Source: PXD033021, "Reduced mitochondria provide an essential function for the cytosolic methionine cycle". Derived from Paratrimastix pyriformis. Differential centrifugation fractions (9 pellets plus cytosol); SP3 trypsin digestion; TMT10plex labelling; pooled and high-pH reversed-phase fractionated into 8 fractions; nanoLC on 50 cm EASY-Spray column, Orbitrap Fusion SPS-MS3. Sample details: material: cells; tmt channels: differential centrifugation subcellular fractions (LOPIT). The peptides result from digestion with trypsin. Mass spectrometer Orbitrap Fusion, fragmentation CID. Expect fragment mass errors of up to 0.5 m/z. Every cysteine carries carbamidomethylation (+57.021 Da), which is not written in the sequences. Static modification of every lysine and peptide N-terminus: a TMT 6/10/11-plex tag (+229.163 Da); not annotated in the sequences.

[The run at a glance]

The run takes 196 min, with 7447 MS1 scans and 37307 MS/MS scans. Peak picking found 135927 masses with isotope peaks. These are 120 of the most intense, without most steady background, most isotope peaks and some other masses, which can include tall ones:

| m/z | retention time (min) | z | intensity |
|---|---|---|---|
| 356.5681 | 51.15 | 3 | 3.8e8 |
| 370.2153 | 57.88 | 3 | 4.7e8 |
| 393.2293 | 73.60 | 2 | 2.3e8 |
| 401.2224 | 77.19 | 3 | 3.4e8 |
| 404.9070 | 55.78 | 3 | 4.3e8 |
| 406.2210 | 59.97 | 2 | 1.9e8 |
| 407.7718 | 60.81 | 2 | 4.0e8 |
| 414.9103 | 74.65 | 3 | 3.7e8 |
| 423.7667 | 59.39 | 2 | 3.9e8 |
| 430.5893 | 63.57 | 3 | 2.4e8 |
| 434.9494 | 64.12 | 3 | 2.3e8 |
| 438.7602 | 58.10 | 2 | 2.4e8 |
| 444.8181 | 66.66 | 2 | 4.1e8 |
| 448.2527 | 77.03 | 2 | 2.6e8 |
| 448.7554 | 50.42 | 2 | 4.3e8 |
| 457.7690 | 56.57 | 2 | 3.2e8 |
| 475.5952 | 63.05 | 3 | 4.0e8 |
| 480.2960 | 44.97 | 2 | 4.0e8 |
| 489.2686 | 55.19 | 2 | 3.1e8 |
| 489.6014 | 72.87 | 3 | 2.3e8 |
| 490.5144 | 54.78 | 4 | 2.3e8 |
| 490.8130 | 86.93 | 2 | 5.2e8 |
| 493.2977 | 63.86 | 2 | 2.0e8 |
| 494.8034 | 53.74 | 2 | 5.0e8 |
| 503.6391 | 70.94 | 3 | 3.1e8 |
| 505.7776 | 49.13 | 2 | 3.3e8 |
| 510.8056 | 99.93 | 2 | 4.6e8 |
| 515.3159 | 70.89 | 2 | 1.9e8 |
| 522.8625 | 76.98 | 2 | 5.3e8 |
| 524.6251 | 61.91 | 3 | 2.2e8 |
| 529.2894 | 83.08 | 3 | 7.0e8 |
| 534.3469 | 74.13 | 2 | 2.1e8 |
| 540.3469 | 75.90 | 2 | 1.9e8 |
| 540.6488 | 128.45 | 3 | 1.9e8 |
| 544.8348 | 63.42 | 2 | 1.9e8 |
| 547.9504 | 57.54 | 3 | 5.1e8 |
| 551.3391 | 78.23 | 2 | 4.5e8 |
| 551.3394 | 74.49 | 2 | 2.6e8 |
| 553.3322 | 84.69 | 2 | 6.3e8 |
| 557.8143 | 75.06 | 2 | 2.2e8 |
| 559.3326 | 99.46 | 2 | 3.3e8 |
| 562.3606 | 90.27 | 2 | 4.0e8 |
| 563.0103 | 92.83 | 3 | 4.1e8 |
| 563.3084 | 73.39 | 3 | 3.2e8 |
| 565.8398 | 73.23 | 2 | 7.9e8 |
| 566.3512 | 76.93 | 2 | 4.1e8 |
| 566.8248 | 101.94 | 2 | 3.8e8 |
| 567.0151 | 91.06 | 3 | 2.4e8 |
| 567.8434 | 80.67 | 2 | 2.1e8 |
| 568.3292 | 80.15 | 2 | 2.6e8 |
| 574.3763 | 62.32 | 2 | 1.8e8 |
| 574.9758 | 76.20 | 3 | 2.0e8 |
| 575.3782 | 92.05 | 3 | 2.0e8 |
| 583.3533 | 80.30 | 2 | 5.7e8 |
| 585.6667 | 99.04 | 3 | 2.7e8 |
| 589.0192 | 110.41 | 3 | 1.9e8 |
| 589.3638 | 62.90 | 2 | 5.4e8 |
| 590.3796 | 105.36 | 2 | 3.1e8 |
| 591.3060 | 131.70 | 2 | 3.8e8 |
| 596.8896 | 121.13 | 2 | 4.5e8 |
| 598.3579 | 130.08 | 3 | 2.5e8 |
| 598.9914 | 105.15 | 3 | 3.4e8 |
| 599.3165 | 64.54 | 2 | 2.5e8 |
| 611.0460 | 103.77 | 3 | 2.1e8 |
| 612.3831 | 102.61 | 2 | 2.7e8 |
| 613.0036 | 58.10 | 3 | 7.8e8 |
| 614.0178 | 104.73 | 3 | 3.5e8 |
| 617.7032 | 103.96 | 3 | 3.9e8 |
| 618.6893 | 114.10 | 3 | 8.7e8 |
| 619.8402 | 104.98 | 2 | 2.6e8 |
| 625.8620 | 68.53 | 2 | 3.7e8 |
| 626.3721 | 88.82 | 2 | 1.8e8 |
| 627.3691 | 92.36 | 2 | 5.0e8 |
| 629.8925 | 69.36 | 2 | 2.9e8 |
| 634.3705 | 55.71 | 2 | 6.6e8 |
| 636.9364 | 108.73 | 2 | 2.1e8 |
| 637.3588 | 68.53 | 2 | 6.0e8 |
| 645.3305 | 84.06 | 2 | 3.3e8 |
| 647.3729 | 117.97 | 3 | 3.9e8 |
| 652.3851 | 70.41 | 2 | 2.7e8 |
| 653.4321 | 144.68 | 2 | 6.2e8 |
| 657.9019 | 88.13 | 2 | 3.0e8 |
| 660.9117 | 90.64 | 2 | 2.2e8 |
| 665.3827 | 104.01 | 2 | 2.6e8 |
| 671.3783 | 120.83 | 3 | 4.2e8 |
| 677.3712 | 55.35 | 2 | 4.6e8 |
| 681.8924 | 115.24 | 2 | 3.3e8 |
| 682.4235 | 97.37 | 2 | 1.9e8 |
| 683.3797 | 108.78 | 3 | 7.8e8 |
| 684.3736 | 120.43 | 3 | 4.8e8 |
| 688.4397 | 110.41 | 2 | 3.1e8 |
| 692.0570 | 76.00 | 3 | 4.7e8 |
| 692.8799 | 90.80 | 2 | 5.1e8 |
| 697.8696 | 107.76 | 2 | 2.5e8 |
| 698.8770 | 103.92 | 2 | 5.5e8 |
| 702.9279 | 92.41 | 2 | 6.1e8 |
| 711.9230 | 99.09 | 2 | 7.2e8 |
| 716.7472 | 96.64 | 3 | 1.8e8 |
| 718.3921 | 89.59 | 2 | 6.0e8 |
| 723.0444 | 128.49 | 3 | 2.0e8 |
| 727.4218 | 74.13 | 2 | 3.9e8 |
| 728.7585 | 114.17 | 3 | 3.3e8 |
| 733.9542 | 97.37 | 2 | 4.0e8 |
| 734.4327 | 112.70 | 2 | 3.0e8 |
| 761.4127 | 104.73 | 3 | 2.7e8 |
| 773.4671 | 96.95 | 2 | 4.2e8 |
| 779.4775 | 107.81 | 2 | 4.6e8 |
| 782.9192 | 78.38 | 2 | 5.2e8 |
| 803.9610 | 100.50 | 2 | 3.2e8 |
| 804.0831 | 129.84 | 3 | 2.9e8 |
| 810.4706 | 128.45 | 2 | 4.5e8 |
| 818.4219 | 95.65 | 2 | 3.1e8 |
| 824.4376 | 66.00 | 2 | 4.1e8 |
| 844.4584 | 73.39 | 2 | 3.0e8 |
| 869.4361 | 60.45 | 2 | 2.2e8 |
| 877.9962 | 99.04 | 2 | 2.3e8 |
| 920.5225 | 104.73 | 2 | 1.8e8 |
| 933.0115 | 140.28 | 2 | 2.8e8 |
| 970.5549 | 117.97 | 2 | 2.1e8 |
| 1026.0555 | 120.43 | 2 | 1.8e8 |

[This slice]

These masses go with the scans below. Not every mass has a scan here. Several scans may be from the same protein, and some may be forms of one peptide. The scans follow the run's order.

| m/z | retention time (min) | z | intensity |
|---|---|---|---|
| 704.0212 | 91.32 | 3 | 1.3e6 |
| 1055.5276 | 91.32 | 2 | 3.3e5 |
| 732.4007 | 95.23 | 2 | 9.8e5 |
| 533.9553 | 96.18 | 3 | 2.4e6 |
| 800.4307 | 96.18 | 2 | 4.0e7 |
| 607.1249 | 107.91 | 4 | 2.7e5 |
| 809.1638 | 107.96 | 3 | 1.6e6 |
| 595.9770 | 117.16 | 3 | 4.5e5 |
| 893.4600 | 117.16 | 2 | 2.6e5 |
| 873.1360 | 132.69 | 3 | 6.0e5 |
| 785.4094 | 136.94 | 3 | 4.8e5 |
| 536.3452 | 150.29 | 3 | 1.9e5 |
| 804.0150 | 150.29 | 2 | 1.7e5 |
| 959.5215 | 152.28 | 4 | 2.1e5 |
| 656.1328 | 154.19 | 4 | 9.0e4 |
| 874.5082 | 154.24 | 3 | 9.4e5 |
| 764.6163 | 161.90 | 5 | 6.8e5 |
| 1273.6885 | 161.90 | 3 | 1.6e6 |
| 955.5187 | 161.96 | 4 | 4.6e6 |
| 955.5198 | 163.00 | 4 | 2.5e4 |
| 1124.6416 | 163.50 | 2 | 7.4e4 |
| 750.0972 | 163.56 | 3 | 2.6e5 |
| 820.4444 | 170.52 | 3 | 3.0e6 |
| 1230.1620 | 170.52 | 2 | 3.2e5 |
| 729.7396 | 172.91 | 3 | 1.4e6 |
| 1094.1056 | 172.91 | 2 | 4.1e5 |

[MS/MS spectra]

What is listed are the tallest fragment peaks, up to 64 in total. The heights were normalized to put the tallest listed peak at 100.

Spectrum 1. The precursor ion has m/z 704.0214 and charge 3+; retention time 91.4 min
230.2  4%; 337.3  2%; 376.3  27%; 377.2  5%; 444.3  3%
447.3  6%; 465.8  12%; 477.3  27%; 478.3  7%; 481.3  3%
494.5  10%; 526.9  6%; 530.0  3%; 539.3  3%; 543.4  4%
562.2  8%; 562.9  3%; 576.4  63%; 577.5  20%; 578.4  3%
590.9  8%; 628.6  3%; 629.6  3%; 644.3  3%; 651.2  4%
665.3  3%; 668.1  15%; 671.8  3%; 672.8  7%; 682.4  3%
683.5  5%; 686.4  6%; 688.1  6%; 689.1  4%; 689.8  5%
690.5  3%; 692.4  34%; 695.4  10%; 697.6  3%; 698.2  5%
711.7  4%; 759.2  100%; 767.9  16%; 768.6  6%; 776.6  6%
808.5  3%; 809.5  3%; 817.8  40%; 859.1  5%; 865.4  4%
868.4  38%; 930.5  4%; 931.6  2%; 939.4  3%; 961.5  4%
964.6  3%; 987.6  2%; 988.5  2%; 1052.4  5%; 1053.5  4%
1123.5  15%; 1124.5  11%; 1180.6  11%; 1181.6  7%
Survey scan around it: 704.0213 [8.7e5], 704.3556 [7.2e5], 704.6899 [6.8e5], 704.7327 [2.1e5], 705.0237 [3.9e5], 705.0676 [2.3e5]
Best hit: CCDGGCIAGPGSIVTK, high, 99%
Peaks accounted for:
m/z 376.3: y(1)+ +K
m/z 477.3: y(2)+ +T
m/z 576.4: y(3)+ +V
m/z 776.6: y(5)+ +SI
m/z 930.5: y(7)+ +PG
m/z 465.8: y(7)++
m/z 987.6: y(8)+ +G
m/z 494.5: y(8)++
m/z 530.0: y(9)++ +A
m/z 665.3: b(3)+ +CCD
m/z 939.4: b(6)+ +GGC
m/z 1052.4: b(7)+ +I
m/z 1123.5: b(8)+ +A
m/z 562.2: b(8)++
m/z 1180.6: b(9)+ +G
m/z 590.9: b(9)++
m/z 668.1: b(11)++ +PG
m/z 767.9: b(13)++ +SI
m/z 817.8: b(14)++ +V
m/z 868.4: b(15)++ +T
m/z 759.2: b(13)-H2O++
m/z 377.2: y(1)+ 13C
m/z 478.3: y(2)+ 13C
m/z 577.5: y(3)+ 13C
m/z 931.6: y(7)+ 13C
m/z 1124.5: b(8)+ 13C
m/z 1181.6: b(9)+ 13C

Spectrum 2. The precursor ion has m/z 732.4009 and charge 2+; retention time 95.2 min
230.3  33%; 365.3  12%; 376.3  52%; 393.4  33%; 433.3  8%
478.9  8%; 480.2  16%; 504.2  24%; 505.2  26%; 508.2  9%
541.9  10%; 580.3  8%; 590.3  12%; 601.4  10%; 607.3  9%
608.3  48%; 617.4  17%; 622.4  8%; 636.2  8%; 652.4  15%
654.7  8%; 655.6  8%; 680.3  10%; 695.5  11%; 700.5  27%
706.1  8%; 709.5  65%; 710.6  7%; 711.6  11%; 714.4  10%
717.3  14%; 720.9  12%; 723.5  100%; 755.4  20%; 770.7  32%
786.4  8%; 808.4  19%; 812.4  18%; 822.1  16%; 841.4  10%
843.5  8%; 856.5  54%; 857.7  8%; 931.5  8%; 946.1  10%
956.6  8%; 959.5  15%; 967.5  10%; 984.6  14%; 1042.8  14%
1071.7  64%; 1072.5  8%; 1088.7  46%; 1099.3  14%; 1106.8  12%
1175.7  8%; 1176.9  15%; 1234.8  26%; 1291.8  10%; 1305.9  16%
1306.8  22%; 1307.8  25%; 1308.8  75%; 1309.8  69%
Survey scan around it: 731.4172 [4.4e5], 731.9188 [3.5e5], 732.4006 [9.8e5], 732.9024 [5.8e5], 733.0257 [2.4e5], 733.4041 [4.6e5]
Best hit: YSQFGFEK, high, 99%
Peaks accounted for:
m/z 376.3: y(1)+ +K
m/z 505.2: y(2)+ +E
m/z 652.4: y(3)+ +F
m/z 709.5: y(4)+ +G
m/z 856.5: y(5)+ +F
m/z 984.6: y(6)+ +Q
m/z 1071.7: y(7)+ +S
m/z 393.4: b(1)+ +Y
m/z 480.2: b(2)+ +S
m/z 608.3: b(3)+ +Q
m/z 755.4: b(4)+ +F
m/z 812.4: b(5)+ +G
m/z 959.5: b(6)+ +F
m/z 1088.7: b(7)+ +E
m/z 967.5: y(6)-NH3+
m/z 590.3: b(3)-H2O+
m/z 365.3: a(1)+
m/z 580.3: a(3)+
m/z 723.5: p-H2O++
m/z 710.6: y(4)+ 13C
m/z 1072.5: y(7)+ 13C

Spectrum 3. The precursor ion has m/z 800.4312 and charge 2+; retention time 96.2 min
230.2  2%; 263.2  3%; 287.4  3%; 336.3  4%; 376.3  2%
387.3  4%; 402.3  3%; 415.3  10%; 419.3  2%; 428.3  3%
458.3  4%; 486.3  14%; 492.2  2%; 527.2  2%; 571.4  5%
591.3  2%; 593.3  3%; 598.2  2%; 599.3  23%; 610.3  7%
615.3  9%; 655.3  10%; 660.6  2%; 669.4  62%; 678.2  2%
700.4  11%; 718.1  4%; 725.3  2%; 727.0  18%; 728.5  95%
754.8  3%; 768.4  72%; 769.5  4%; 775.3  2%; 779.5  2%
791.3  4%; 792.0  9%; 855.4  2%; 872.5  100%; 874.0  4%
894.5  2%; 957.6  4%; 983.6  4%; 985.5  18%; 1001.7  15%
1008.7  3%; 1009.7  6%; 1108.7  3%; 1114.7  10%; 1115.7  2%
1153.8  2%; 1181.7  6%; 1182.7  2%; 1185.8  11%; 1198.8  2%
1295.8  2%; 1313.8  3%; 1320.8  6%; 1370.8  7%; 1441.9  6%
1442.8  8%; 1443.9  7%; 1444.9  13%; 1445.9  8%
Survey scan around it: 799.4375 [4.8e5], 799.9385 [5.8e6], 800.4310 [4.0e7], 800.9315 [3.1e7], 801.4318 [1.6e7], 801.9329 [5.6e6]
Best hit: GQALEPCPVRPF, high, 99%
Peaks accounted for:
m/z 263.2: y(2)+ +PF
m/z 419.3: y(3)+ +R
m/z 615.3: y(5)+ +PV
m/z 872.5: y(7)+ +PC
m/z 1001.7: y(8)+ +E
m/z 1114.7: y(9)+ +L
m/z 1185.8: y(10)+ +A
m/z 1313.8: y(11)+ +Q
m/z 287.4: b(1)+ +G
m/z 415.3: b(2)+ +Q
m/z 486.3: b(3)+ +A
m/z 599.3: b(4)+ +L
m/z 728.5: b(5)+ +E
m/z 985.5: b(7)+ +PC
m/z 1181.7: b(9)+ +PV
m/z 669.4: b(10)++ +R
m/z 402.3: y(3)-NH3+
m/z 983.6: y(8)-H2O+
m/z 1320.8: b(10)-NH3+
m/z 387.3: a(2)+
m/z 458.3: a(3)+
m/z 571.4: a(4)+
m/z 700.4: a(5)+
m/z 957.6: a(7)+
m/z 1115.7: y(9)+ 13C
m/z 1182.7: b(9)+ 13C

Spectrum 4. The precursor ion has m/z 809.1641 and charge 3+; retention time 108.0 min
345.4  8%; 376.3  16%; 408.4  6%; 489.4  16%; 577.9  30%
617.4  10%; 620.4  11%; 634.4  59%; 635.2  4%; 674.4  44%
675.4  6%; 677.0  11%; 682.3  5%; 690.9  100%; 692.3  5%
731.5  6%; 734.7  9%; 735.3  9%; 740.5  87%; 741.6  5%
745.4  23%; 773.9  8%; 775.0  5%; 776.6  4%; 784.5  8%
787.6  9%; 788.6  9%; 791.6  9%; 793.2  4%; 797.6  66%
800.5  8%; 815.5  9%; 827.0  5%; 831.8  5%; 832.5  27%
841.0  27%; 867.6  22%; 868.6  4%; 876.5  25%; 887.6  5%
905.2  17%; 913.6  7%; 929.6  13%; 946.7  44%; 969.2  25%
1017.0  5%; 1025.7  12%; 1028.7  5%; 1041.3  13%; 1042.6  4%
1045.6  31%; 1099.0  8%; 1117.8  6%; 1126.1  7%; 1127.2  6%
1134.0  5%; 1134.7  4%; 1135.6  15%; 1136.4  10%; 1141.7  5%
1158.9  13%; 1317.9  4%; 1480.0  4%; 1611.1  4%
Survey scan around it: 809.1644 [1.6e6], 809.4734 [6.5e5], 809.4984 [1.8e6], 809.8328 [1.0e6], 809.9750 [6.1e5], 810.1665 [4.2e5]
Best hit: DLKPQNLLVNSAGQLK, high, 99%
Peaks accounted for:
m/z 376.3: y(1)+ +K
m/z 489.4: y(2)+ +L
m/z 617.4: y(3)+ +Q
m/z 674.4: y(4)+ +G
m/z 745.4: y(5)+ +A
m/z 832.5: y(6)+ +S
m/z 946.7: y(7)+ +N
m/z 1045.6: y(8)+ +V
m/z 1041.3: y(15)++
m/z 408.4: b(3)++ +DLK
m/z 577.9: b(6)++ +PQN
m/z 634.4: b(7)++ +L
m/z 690.9: b(8)++ +L
m/z 1480.0: b(9)+ +V
m/z 740.5: b(9)++
m/z 797.6: b(10)++ +N
m/z 841.0: b(11)++ +S
m/z 876.5: b(12)++ +A
m/z 905.2: b(13)++ +G
m/z 969.2: b(14)++ +Q
m/z 1025.7: b(15)++ +L
m/z 929.6: y(7)-NH3+
m/z 1028.7: y(8)-NH3+
m/z 1141.7: y(9)-NH3+
m/z 731.5: b(9)-H2O++
m/z 788.6: b(10)-H2O++
m/z 867.6: b(12)-H2O++
m/z 787.6: a(3)+
m/z 815.5: b(3)+ or y(6)-NH3+
m/z 675.4: y(4)+ 13C

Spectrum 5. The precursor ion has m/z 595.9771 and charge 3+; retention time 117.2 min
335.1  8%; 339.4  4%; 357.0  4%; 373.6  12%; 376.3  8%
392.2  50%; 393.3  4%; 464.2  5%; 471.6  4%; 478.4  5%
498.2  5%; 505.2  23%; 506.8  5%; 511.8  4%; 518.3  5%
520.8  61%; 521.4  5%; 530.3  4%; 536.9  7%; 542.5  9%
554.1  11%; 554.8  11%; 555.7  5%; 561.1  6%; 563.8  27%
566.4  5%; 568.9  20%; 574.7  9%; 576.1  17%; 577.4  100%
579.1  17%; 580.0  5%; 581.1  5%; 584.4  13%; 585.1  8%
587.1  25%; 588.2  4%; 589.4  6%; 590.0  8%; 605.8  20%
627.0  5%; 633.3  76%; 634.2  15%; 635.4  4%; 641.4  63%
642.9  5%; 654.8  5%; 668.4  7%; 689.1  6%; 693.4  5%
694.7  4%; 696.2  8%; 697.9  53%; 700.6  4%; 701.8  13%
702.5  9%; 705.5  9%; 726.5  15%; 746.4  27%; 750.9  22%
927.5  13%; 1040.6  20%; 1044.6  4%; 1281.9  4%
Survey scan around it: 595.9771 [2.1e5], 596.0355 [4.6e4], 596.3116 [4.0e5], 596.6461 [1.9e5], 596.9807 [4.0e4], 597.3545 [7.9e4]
Best hit: AYYADNLIGAIGCR, high, 99%
Peaks accounted for:
m/z 335.1: y(2)+ +CR
m/z 392.2: y(3)+ +G
m/z 505.2: y(4)+ +I
m/z 576.1: y(5)+ +A
m/z 633.3: y(6)+ +G
m/z 746.4: y(7)+ +I
m/z 373.6: y(7)++
m/z 464.2: b(2)+ +AY
m/z 927.5: b(6)+
m/z 1040.6: b(7)+ +L
m/z 520.8: b(7)++
m/z 577.4: b(8)++ +I
m/z 605.8: b(9)++ +G
m/z 641.4: b(10)++ +A
m/z 697.9: b(11)++ +I
m/z 726.5: b(12)++ +G
m/z 511.8: b(7)-H2O++
m/z 393.3: y(3)+ 13C
m/z 634.2: y(6)+ 13C

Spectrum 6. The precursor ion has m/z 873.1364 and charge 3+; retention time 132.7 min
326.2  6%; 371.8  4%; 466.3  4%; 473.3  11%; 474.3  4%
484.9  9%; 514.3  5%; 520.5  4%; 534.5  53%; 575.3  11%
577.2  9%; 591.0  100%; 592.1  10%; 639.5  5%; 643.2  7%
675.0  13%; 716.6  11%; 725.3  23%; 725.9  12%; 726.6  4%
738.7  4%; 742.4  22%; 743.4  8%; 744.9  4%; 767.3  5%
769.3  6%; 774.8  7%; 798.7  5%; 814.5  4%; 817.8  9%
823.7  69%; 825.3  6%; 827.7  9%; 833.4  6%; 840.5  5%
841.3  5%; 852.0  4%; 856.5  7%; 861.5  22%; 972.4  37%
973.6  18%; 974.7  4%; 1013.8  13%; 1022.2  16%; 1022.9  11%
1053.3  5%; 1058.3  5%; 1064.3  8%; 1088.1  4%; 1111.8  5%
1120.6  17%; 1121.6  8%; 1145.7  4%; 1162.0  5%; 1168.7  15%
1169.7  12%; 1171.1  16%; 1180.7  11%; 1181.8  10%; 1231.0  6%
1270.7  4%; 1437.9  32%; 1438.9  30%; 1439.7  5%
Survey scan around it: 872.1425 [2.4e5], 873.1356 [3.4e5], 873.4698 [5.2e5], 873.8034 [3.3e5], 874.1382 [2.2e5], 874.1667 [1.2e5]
Best hit: FHEVPEVIPATPVPAQTPVTQM, high, 99%
Peaks accounted for:
m/z 575.3: y(5)+
m/z 972.4: y(9)+
m/z 1168.7: y(11)+ +PV
m/z 1437.9: y(14)+ +PAT
m/z 514.3: b(2)+ +FH
m/z 643.2: b(3)+ +E
m/z 742.4: b(4)+ +V
m/z 371.8: b(4)++
m/z 484.9: b(6)++ +PE
m/z 534.5: b(7)++ +V
m/z 1180.7: b(8)+ +I
m/z 591.0: b(8)++
m/z 639.5: b(9)++ +P
m/z 675.0: b(10)++ +A
m/z 725.3: b(11)++ +T
m/z 823.7: b(13)++ +PV
m/z 1022.2: b(17)++
m/z 1120.6: b(19)++ +PV
m/z 1171.1: b(20)++ +T
m/z 716.6: b(11)-H2O++
m/z 814.5: b(13)-H2O++
m/z 743.4: b(4)+ 13C
m/z 973.6: y(9)+ 13C
m/z 1169.7: y(11)+ 13C
m/z 1181.8: b(8)+ 13C
m/z 1438.9: y(14)+ 13C

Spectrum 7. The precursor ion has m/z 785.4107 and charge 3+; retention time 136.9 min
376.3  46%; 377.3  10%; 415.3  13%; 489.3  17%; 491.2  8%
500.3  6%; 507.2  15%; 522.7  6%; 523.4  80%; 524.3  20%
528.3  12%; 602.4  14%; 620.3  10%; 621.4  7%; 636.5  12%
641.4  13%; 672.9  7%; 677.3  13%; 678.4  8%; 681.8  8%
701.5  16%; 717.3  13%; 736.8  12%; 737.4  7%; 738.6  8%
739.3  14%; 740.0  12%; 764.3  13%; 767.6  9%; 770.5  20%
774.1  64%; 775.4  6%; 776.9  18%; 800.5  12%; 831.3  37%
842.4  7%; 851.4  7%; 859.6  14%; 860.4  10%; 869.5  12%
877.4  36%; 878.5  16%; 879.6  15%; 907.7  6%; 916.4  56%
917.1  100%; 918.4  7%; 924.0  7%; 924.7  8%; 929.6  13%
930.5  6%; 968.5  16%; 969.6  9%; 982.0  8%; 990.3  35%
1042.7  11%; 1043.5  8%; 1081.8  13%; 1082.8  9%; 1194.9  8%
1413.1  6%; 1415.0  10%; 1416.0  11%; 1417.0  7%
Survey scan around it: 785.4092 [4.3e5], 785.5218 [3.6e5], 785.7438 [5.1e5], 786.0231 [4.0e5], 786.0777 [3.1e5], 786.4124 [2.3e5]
Best hit: GGYPLCPGDSEIDQLFK, high, 99%
Peaks accounted for:
m/z 376.3: y(1)+ +K
m/z 523.4: y(2)+ +F
m/z 636.5: y(3)+ +L
m/z 764.3: y(4)+ +Q
m/z 739.3: y(11)++
m/z 924.7: y(14)++ +PLC
m/z 507.2: b(3)+ +GGY
m/z 717.3: b(5)+ +PL
m/z 877.4: b(6)+ +C
m/z 738.6: b(12)++
m/z 916.4: b(15)++ +DQL
m/z 990.3: b(16)++ +F
m/z 489.3: b(3)-H2O+
m/z 672.9: b(11)-H2O++
m/z 907.7: b(15)-H2O++
m/z 681.8: b(11)++ or y(10)-H2O++
m/z 377.3: y(1)+ 13C
m/z 524.3: y(2)+ 13C
m/z 878.5: b(6)+ 13C

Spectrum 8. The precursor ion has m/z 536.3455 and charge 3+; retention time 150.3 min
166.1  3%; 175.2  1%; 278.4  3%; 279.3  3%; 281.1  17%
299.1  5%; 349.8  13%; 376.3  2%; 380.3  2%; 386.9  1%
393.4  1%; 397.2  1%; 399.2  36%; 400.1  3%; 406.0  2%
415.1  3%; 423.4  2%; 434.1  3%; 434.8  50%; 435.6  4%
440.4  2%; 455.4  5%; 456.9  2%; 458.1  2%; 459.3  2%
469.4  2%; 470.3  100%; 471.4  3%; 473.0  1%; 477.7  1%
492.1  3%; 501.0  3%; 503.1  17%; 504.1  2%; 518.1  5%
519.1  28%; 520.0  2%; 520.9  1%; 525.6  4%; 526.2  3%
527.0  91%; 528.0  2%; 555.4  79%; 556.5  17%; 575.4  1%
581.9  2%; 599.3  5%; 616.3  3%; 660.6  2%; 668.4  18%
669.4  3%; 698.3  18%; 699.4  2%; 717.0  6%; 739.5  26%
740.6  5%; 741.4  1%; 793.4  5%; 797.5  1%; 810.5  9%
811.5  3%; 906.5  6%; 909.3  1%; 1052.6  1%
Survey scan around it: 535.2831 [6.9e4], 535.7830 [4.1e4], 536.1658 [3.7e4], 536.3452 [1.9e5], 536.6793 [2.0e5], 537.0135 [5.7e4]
Best hit: GVAAAVVAALPAVLR, high, 99%
Peaks accounted for:
m/z 555.4: y(5)+
m/z 668.4: y(6)+ +L
m/z 739.5: y(7)+ +A
m/z 810.5: y(8)+ +A
m/z 406.0: y(8)++
m/z 455.4: y(9)++ +V
m/z 599.3: b(5)+
m/z 698.3: b(6)+ +V
m/z 349.8: b(6)++
m/z 797.5: b(7)+ +V
m/z 399.2: b(7)++
m/z 434.8: b(8)++ +A
m/z 470.3: b(9)++ +A
m/z 1052.6: b(10)+ +L
m/z 527.0: b(10)++
m/z 717.0: b(14)++
m/z 556.5: y(5)+ 13C
m/z 669.4: y(6)+ 13C
m/z 699.4: b(6)+ 13C
m/z 740.6: y(7)+ 13C
m/z 811.5: y(8)+ 13C

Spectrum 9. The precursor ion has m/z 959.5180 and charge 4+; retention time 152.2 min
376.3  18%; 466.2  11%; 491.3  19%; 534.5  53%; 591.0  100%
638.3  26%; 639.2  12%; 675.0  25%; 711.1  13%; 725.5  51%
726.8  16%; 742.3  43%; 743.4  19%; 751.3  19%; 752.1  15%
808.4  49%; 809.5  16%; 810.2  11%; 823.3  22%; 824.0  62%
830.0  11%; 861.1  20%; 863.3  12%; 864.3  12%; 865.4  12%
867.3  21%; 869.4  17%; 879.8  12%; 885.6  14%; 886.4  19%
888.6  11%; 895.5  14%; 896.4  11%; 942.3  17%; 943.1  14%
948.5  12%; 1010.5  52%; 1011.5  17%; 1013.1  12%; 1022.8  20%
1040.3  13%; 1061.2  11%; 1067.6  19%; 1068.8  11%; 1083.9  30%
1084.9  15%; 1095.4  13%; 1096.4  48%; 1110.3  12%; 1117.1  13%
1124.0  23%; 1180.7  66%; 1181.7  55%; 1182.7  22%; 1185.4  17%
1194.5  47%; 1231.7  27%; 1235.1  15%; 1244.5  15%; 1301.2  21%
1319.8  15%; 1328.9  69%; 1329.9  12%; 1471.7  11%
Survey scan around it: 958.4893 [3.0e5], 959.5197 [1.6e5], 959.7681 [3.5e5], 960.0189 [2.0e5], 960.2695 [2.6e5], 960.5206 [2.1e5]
Against scan 6, this peptide measures about 1217.66 Da heavier. Shared peaks include scan 6's b(4)+, b(7)++, b(8)+, b(8)++, b(10)++ and b(11)++.
Best hit: FHEVPEVIPATPVPAQTPVTQMLIDSGLM[Oxidation]DK, high, 99%
Peaks accounted for:
m/z 376.3: y(1)+ +K
m/z 491.3: y(2)+ +D
m/z 638.3: y(3)+ +M[Oxidation]
m/z 751.3: y(4)+ +L
m/z 808.4: y(5)+ +G
m/z 895.5: y(6)+ +S
m/z 1010.5: y(7)+ +D
m/z 1095.4: y(18)++
m/z 1244.5: y(21)++ +TPV
m/z 742.3: b(4)+
m/z 1067.6: b(7)+ +PEV
m/z 534.5: b(7)++
m/z 1180.7: b(8)+ +I
m/z 591.0: b(8)++
m/z 675.0: b(10)++ +PA
m/z 725.5: b(11)++ +T
m/z 1013.1: b(17)-H2O++
m/z 1235.1: b(21)++ or y(21)-H2O++
m/z 639.2: y(3)+ 13C
m/z 743.4: b(4)+ 13C
m/z 809.5: y(5)+ 13C
m/z 1068.8: b(7)+ 13C
m/z 1181.7: b(8)+ 13C

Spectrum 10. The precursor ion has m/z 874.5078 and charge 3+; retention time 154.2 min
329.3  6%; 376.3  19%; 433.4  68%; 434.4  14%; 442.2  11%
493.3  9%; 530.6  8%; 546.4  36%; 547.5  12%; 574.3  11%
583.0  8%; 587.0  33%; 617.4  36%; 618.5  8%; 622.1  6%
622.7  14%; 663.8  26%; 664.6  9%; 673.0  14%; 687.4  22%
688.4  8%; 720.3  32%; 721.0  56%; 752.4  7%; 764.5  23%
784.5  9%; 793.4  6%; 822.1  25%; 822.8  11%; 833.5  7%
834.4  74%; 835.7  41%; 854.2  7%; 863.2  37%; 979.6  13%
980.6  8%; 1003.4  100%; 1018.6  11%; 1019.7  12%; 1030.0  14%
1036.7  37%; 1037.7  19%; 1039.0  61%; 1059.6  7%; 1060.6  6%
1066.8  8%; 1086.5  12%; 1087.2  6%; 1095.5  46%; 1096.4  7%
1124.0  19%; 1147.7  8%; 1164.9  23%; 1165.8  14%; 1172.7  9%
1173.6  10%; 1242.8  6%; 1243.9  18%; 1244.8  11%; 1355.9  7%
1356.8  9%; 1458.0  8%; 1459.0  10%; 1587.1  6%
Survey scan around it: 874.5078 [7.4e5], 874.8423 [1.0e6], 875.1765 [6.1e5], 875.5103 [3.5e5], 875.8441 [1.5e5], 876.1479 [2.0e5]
Best hit: TGSVLFPQIATLQGTNFALGK, high, 99%
Peaks accounted for:
m/z 376.3: y(1)+ +K
m/z 433.4: y(2)+ +G
m/z 546.4: y(3)+ +L
m/z 617.4: y(4)+ +A
m/z 764.5: y(5)+ +F
m/z 979.6: y(7)+ +TN
m/z 1036.7: y(8)+ +G
m/z 1164.9: y(9)+ +Q
m/z 583.0: y(9)++
m/z 574.3: b(4)+
m/z 687.4: b(5)+ +L
m/z 834.4: b(6)+ +F
m/z 1059.6: b(8)+ +PQ
m/z 530.6: b(8)++
m/z 1172.7: b(9)+ +I
m/z 587.0: b(9)++
m/z 1243.9: b(10)+ +A
m/z 622.7: b(10)++
m/z 673.0: b(11)++ +T
m/z 1458.0: b(12)+ +L
m/z 793.4: b(13)++ +Q
m/z 822.1: b(14)++ +G
m/z 1003.4: b(17)++ +TNF
m/z 1039.0: b(18)++ +A
m/z 1095.5: b(19)++ +L
m/z 1124.0: b(20)++ +G
m/z 1018.6: y(8)-H2O+
m/z 1019.7: y(8)-NH3+
m/z 1147.7: y(9)-NH3+
m/z 663.8: b(11)-H2O++
m/z 784.5: b(13)-H2O++
m/z 434.4: y(2)+ 13C
m/z 547.5: y(3)+ 13C
m/z 618.5: y(4)+ 13C
m/z 688.4: b(5)+ 13C
m/z 980.6: y(7)+ 13C
m/z 1037.7: y(8)+ 13C
m/z 1165.8: y(9)+ 13C
m/z 1244.8: b(10)+ 13C

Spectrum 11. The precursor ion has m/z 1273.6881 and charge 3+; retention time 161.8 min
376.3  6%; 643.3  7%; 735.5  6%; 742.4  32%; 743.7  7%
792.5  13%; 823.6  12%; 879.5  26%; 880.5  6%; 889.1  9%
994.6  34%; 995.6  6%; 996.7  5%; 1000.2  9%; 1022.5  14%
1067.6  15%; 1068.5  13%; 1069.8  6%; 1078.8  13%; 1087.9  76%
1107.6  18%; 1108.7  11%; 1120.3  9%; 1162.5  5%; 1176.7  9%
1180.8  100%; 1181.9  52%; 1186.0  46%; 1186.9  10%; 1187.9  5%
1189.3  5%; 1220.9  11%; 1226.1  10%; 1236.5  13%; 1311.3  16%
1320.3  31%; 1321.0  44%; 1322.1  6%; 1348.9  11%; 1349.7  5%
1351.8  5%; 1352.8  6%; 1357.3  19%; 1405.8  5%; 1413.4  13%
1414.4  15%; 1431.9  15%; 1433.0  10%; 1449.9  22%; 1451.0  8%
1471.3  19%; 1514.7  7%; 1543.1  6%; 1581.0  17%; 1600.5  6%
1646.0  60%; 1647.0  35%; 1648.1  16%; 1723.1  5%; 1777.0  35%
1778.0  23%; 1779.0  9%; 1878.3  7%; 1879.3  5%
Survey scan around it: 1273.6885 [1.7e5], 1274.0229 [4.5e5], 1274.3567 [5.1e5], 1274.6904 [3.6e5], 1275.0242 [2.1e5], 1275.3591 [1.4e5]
Compared with scan 9, this peptide measures about 16.00 Da lighter. Shared peaks include scan 9's b(4)+, b(7)+, b(8)+ and y(1)+. Shifted by that mass, divided by the ion's charge: that scan's y(4)+ to 735.5, y(5)+ to 792.5, y(6)+ to 879.5, y(7)+ to 994.6, y(21)++ to 1236.5.
Best hit: FHEVPEVIPATPVPAQTPVTQMLIDSGLMDK, high, 99%
Peaks accounted for:
m/z 376.3: y(1)+ +K
m/z 735.5: y(4)+ +LMD
m/z 792.5: y(5)+ +G
m/z 879.5: y(6)+ +S
m/z 994.6: y(7)+ +D
m/z 1107.6: y(8)+ +I
m/z 1351.8: y(10)+ +ML
m/z 1777.0: y(14)+
m/z 889.1: y(14)++
m/z 1087.9: y(18)++
m/z 1186.0: y(20)++ +PV
m/z 1236.5: y(21)++ +T
m/z 1320.3: y(23)++ +PA
m/z 643.3: b(3)+ +FHE
m/z 742.4: b(4)+ +V
m/z 1067.6: b(7)+ +PEV
m/z 1180.8: b(8)+ +I
m/z 1348.9: b(10)+ +PA
m/z 1449.9: b(11)+ +T
m/z 1646.0: b(13)+ +PV
m/z 823.6: b(13)++
m/z 1022.5: b(17)++
m/z 1120.3: b(19)++ +PV
m/z 1413.4: b(24)++
m/z 1543.1: b(27)++ +DSG
m/z 1078.8: y(18)-H2O++
m/z 1176.7: y(20)-H2O++
m/z 1311.3: y(23)-H2O++
m/z 1431.9: b(11)-H2O+
m/z 880.5: y(6)+ 13C
m/z 995.6: y(7)+ 13C
m/z 1108.7: y(8)+ 13C
m/z 1181.9: b(8)+ 13C
m/z 1433.0: b(11)-H2O+ 13C
m/z 1451.0: b(11)+ 13C
m/z 1647.0: b(13)+ 13C
m/z 1778.0: y(14)+ 13C

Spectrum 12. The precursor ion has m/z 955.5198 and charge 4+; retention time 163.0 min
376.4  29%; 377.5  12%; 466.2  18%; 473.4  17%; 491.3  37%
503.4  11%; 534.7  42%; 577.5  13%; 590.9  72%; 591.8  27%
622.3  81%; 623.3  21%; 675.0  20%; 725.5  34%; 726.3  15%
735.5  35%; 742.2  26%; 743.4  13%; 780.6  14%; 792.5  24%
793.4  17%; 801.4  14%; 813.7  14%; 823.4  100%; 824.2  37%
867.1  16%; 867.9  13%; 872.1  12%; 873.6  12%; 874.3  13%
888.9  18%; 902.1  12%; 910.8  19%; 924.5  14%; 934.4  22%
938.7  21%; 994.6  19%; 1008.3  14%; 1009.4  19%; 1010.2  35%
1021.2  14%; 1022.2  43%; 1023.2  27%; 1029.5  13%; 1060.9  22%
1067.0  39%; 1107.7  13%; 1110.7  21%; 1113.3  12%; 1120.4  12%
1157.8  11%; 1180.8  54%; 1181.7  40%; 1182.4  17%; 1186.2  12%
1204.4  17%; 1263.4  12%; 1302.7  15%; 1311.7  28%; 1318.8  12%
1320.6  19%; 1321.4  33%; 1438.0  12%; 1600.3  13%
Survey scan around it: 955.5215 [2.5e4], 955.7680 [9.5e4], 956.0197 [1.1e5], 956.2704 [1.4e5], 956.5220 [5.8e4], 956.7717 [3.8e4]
The same neutral mass as scan 11, in a different charge state. Shared peaks include that scan's b(17)++, b(19)++, y(1)+, y(4)+, y(5)+, y(7)+, y(8)+ and y(23)++.
Best hit: FHEVPEVIPATPVPAQTPVTQMLIDSGLMDK, high, 99%
Peaks accounted for:
m/z 376.4: y(1)+ +K
m/z 491.3: y(2)+ +D
m/z 622.3: y(3)+ +M
m/z 735.5: y(4)+ +L
m/z 792.5: y(5)+ +G
m/z 994.6: y(7)+ +DS
m/z 1107.7: y(8)+ +I
m/z 1320.6: y(23)++
m/z 534.7: b(7)++
m/z 1180.8: b(8)+ +I
m/z 590.9: b(8)++
m/z 675.0: b(10)++ +PA
m/z 725.5: b(11)++ +T
m/z 823.4: b(13)++ +PV
m/z 872.1: b(14)++ +P
m/z 1022.2: b(17)++ +AQT
m/z 1120.4: b(19)++ +PV
m/z 473.4: y(2)-H2O+
m/z 623.3: y(3)+ 13C
m/z 1181.7: b(8)+ 13C

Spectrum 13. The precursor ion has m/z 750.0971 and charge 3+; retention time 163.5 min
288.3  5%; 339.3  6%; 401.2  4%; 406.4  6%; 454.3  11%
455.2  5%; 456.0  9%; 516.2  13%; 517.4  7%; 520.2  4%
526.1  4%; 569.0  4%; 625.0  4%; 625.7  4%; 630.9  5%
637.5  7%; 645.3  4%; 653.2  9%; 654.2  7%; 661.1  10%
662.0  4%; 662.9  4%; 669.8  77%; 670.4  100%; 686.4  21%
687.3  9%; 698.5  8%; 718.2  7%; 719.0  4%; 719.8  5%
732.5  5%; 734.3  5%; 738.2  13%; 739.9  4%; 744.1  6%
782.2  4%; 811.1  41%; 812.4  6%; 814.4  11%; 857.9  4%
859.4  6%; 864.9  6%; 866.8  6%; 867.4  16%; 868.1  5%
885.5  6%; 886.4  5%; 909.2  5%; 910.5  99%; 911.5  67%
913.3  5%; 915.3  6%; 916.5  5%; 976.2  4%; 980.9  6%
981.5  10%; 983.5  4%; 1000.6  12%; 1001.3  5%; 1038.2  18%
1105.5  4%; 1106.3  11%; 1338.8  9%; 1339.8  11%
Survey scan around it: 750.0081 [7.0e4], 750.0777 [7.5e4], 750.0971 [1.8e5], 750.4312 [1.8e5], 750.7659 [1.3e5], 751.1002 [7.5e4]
Best hit: PLEEIVPQLDAQGIDLLR, high, 99%
Peaks accounted for:
m/z 288.3: y(2)+ +LR
m/z 401.2: y(3)+ +L
m/z 516.2: y(4)+ +D
m/z 686.4: y(6)+ +GI
m/z 814.4: y(7)+ +Q
m/z 885.5: y(8)+ +A
m/z 1000.6: y(9)+ +D
m/z 1338.8: y(12)+ +PQL
m/z 669.8: y(12)++
m/z 698.5: b(4)+
m/z 910.5: b(6)+ +IV
m/z 456.0: b(6)++
m/z 625.0: b(9)++ +PQL
m/z 981.5: b(16)++
m/z 661.1: y(12)-H2O++
m/z 867.4: y(8)-H2O+ or b(14)++
m/z 687.3: y(6)+ 13C
m/z 911.5: b(6)+ 13C

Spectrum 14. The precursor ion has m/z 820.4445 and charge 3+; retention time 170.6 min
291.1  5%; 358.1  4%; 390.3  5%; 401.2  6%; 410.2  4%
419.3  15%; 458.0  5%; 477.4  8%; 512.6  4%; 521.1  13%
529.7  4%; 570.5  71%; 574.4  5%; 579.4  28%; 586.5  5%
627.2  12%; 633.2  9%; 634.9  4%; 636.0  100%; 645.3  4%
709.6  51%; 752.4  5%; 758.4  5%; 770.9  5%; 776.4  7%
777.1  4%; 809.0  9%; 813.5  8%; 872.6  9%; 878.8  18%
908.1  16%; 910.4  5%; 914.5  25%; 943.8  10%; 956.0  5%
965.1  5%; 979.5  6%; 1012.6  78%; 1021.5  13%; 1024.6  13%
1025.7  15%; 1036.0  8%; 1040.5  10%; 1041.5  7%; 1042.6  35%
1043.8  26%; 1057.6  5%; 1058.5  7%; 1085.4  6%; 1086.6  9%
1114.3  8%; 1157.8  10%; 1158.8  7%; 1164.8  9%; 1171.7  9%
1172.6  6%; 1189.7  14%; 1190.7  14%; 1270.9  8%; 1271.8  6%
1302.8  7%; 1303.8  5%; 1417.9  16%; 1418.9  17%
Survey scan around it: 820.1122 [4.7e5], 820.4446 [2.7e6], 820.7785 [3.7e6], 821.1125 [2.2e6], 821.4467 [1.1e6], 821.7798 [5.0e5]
Best hit: QPTAWTGSVLFPQIATLQGTN, high, 99%
Peaks accounted for:
m/z 291.1: y(3)+ +GTN
m/z 419.3: y(4)+ +Q
m/z 633.2: y(6)+ +TL
m/z 1042.6: y(10)+
m/z 1189.7: y(11)+ +F
m/z 1302.8: y(12)+ +L
m/z 358.1: b(1)+ +Q
m/z 813.5: b(5)+
m/z 914.5: b(6)+ +T
m/z 1058.5: b(8)+ +GS
m/z 1157.8: b(9)+ +V
m/z 579.4: b(9)++
m/z 1270.9: b(10)+ +L
m/z 636.0: b(10)++
m/z 1417.9: b(11)+ +F
m/z 709.6: b(11)++
m/z 878.8: b(14)++ +PQI
m/z 1021.5: b(17)++ +ATL
m/z 1085.4: b(18)++ +Q
m/z 401.2: y(4)-H2O+
m/z 1024.6: y(10)-H2O+
m/z 1171.7: y(11)-H2O+
m/z 1040.5: b(8)-H2O+
m/z 627.2: b(4)+ or b(10)-H2O++
m/z 1158.8: b(9)+ 13C
m/z 1172.6: y(11)-H2O+ 13C
m/z 1271.8: b(10)+ 13C
m/z 1303.8: y(12)+ 13C
m/z 1418.9: b(11)+ 13C

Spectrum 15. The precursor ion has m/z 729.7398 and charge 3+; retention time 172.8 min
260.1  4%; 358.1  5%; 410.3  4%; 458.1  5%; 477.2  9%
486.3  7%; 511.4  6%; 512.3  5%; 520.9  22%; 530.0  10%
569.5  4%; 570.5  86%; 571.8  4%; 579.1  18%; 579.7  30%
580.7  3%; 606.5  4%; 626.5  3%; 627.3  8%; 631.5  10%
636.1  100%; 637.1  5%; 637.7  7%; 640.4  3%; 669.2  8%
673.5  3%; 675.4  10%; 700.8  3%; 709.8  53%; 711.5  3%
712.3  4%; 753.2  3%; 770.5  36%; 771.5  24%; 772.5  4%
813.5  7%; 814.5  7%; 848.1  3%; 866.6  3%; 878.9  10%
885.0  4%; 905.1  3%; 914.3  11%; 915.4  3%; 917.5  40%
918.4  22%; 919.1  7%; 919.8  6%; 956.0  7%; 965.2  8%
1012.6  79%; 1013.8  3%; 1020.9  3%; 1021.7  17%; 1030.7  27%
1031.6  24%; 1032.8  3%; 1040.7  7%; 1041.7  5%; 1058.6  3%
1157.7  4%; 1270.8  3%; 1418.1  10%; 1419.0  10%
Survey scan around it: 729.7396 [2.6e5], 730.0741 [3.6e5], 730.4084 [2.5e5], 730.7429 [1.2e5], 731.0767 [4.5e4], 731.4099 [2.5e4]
Compared with scan 14, the neutral mass is about 272.11 Da lighter. Shared peaks include scan 14's b(5)+, b(8)+, b(9)+, b(9)++, b(10)+, b(10)++, b(11)++ and b(14)++. Shifted by that mass: scan 14's y(10)+ to 770.5 (y(7)+ here), y(11)+ to 917.5 (y(8)+ here), y(12)+ to 1030.7 (y(9)+ here).
Best hit: QPTAWTGSVLFPQIATLQ, high, 99%
Peaks accounted for:
m/z 260.1: y(2)+ +LQ
m/z 673.5: y(6)+
m/z 770.5: y(7)+ +P
m/z 917.5: y(8)+ +F
m/z 1030.7: y(9)+ +L
m/z 358.1: b(1)+ +Q
m/z 627.3: b(4)+ +PTA
m/z 813.5: b(5)+ +W
m/z 1058.6: b(8)+ +TGS
m/z 530.0: b(8)++
m/z 1157.7: b(9)+ +V
m/z 579.7: b(9)++
m/z 1270.8: b(10)+ +L
m/z 636.1: b(10)++
m/z 709.8: b(11)++ +F
m/z 878.9: b(14)++ +PQI
m/z 570.5: b(9)-H2O++
m/z 905.1: b(15)-H2O++
m/z 914.3: b(15)++ or b(6)+
m/z 918.4: y(8)+ 13C

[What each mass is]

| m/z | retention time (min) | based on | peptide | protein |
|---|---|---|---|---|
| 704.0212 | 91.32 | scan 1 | CCDGGCIAGPGSIVTK | Fe-hydrogenase (A0ABQ8UFD4) |
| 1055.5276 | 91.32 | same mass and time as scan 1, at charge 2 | CCDGGCIAGPGSIVTK | Fe-hydrogenase (A0ABQ8UFD4) |
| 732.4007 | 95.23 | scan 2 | YSQFGFEK | Acetyltransferase (A0ABQ8URC8) |
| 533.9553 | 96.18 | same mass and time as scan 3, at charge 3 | GQALEPCPVRPF | Fe-hydrogenase (A0ABQ8UFD4) |
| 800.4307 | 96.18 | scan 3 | GQALEPCPVRPF | Fe-hydrogenase (A0ABQ8UFD4) |
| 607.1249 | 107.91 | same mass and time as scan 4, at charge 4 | DLKPQNLLVNSAGQLK | cyclin-dependent kinase (A0ABQ8UHM5) |
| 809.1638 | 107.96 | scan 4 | DLKPQNLLVNSAGQLK | cyclin-dependent kinase (A0ABQ8UHM5) |
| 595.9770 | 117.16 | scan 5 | AYYADNLIGAIGCR | Acetyltransferase (A0ABQ8URC8) |
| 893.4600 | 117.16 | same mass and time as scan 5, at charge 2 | AYYADNLIGAIGCR | Acetyltransferase (A0ABQ8URC8) |
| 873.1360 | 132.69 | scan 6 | FHEVPEVIPATPVPAQTPVTQM | Fe-hydrogenase (A0ABQ8UFD4) |
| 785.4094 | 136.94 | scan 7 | GGYPLCPGDSEIDQLFK | cyclin-dependent kinase (A0ABQ8UHM5) |
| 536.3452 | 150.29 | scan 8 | GVAAAVVAALPAVLR | Fe-hydrogenase (A0ABQ8UFD4) |
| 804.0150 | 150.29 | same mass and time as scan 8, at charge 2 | GVAAAVVAALPAVLR | Fe-hydrogenase (A0ABQ8UFD4) |
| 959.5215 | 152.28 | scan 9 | FHEVPEVIPATPVPAQTPVTQMLIDSGLM[Oxidation]DK | Fe-hydrogenase (A0ABQ8UFD4) |
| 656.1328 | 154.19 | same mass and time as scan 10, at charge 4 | TGSVLFPQIATLQGTNFALGK | Fe-hydrogenase (A0ABQ8UFD4) |
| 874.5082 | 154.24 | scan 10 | TGSVLFPQIATLQGTNFALGK | Fe-hydrogenase (A0ABQ8UFD4) |
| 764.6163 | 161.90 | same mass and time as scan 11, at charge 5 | FHEVPEVIPATPVPAQTPVTQMLIDSGLMDK | Fe-hydrogenase (A0ABQ8UFD4) |
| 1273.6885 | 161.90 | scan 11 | FHEVPEVIPATPVPAQTPVTQMLIDSGLMDK | Fe-hydrogenase (A0ABQ8UFD4) |
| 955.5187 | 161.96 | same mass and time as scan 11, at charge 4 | FHEVPEVIPATPVPAQTPVTQMLIDSGLMDK | Fe-hydrogenase (A0ABQ8UFD4) |
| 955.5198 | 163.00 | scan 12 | FHEVPEVIPATPVPAQTPVTQMLIDSGLMDK | Fe-hydrogenase (A0ABQ8UFD4) |
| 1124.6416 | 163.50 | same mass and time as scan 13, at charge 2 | PLEEIVPQLDAQGIDLLR | cyclin-dependent kinase (A0ABQ8UHM5) |
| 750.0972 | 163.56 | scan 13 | PLEEIVPQLDAQGIDLLR | cyclin-dependent kinase (A0ABQ8UHM5) |
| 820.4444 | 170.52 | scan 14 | QPTAWTGSVLFPQIATLQGTN | Fe-hydrogenase (A0ABQ8UFD4) |
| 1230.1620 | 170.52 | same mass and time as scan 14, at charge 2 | QPTAWTGSVLFPQIATLQGTN | Fe-hydrogenase (A0ABQ8UFD4) |
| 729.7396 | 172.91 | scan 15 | QPTAWTGSVLFPQIATLQ | Fe-hydrogenase (A0ABQ8UFD4) |
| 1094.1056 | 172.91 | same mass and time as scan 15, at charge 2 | QPTAWTGSVLFPQIATLQ | Fe-hydrogenase (A0ABQ8UFD4) |

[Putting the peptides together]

- Scans 1, 3, 6, 8, 9, 10, 11, 12, 14 and 15: 8 peptides of Fe-hydrogenase (PAPYR_6388, A0ABQ8UFD4). These scans cover residues 402-442, 491-502, 534-549 and 590-620 of its 626 residues.
- Scans 2 and 5: 2 peptides of Acetyltransferase (PAPYR_2713, A0ABQ8URC8). These scans cover residues 73-86 and 144-151 of its 205 residues.
- Scans 4, 7 and 13: 3 peptides of cyclin-dependent kinase (PAPYR_7368, A0ABQ8UHM5). These scans cover residues 143-158, 216-232 and 265-282 of its 312 residues.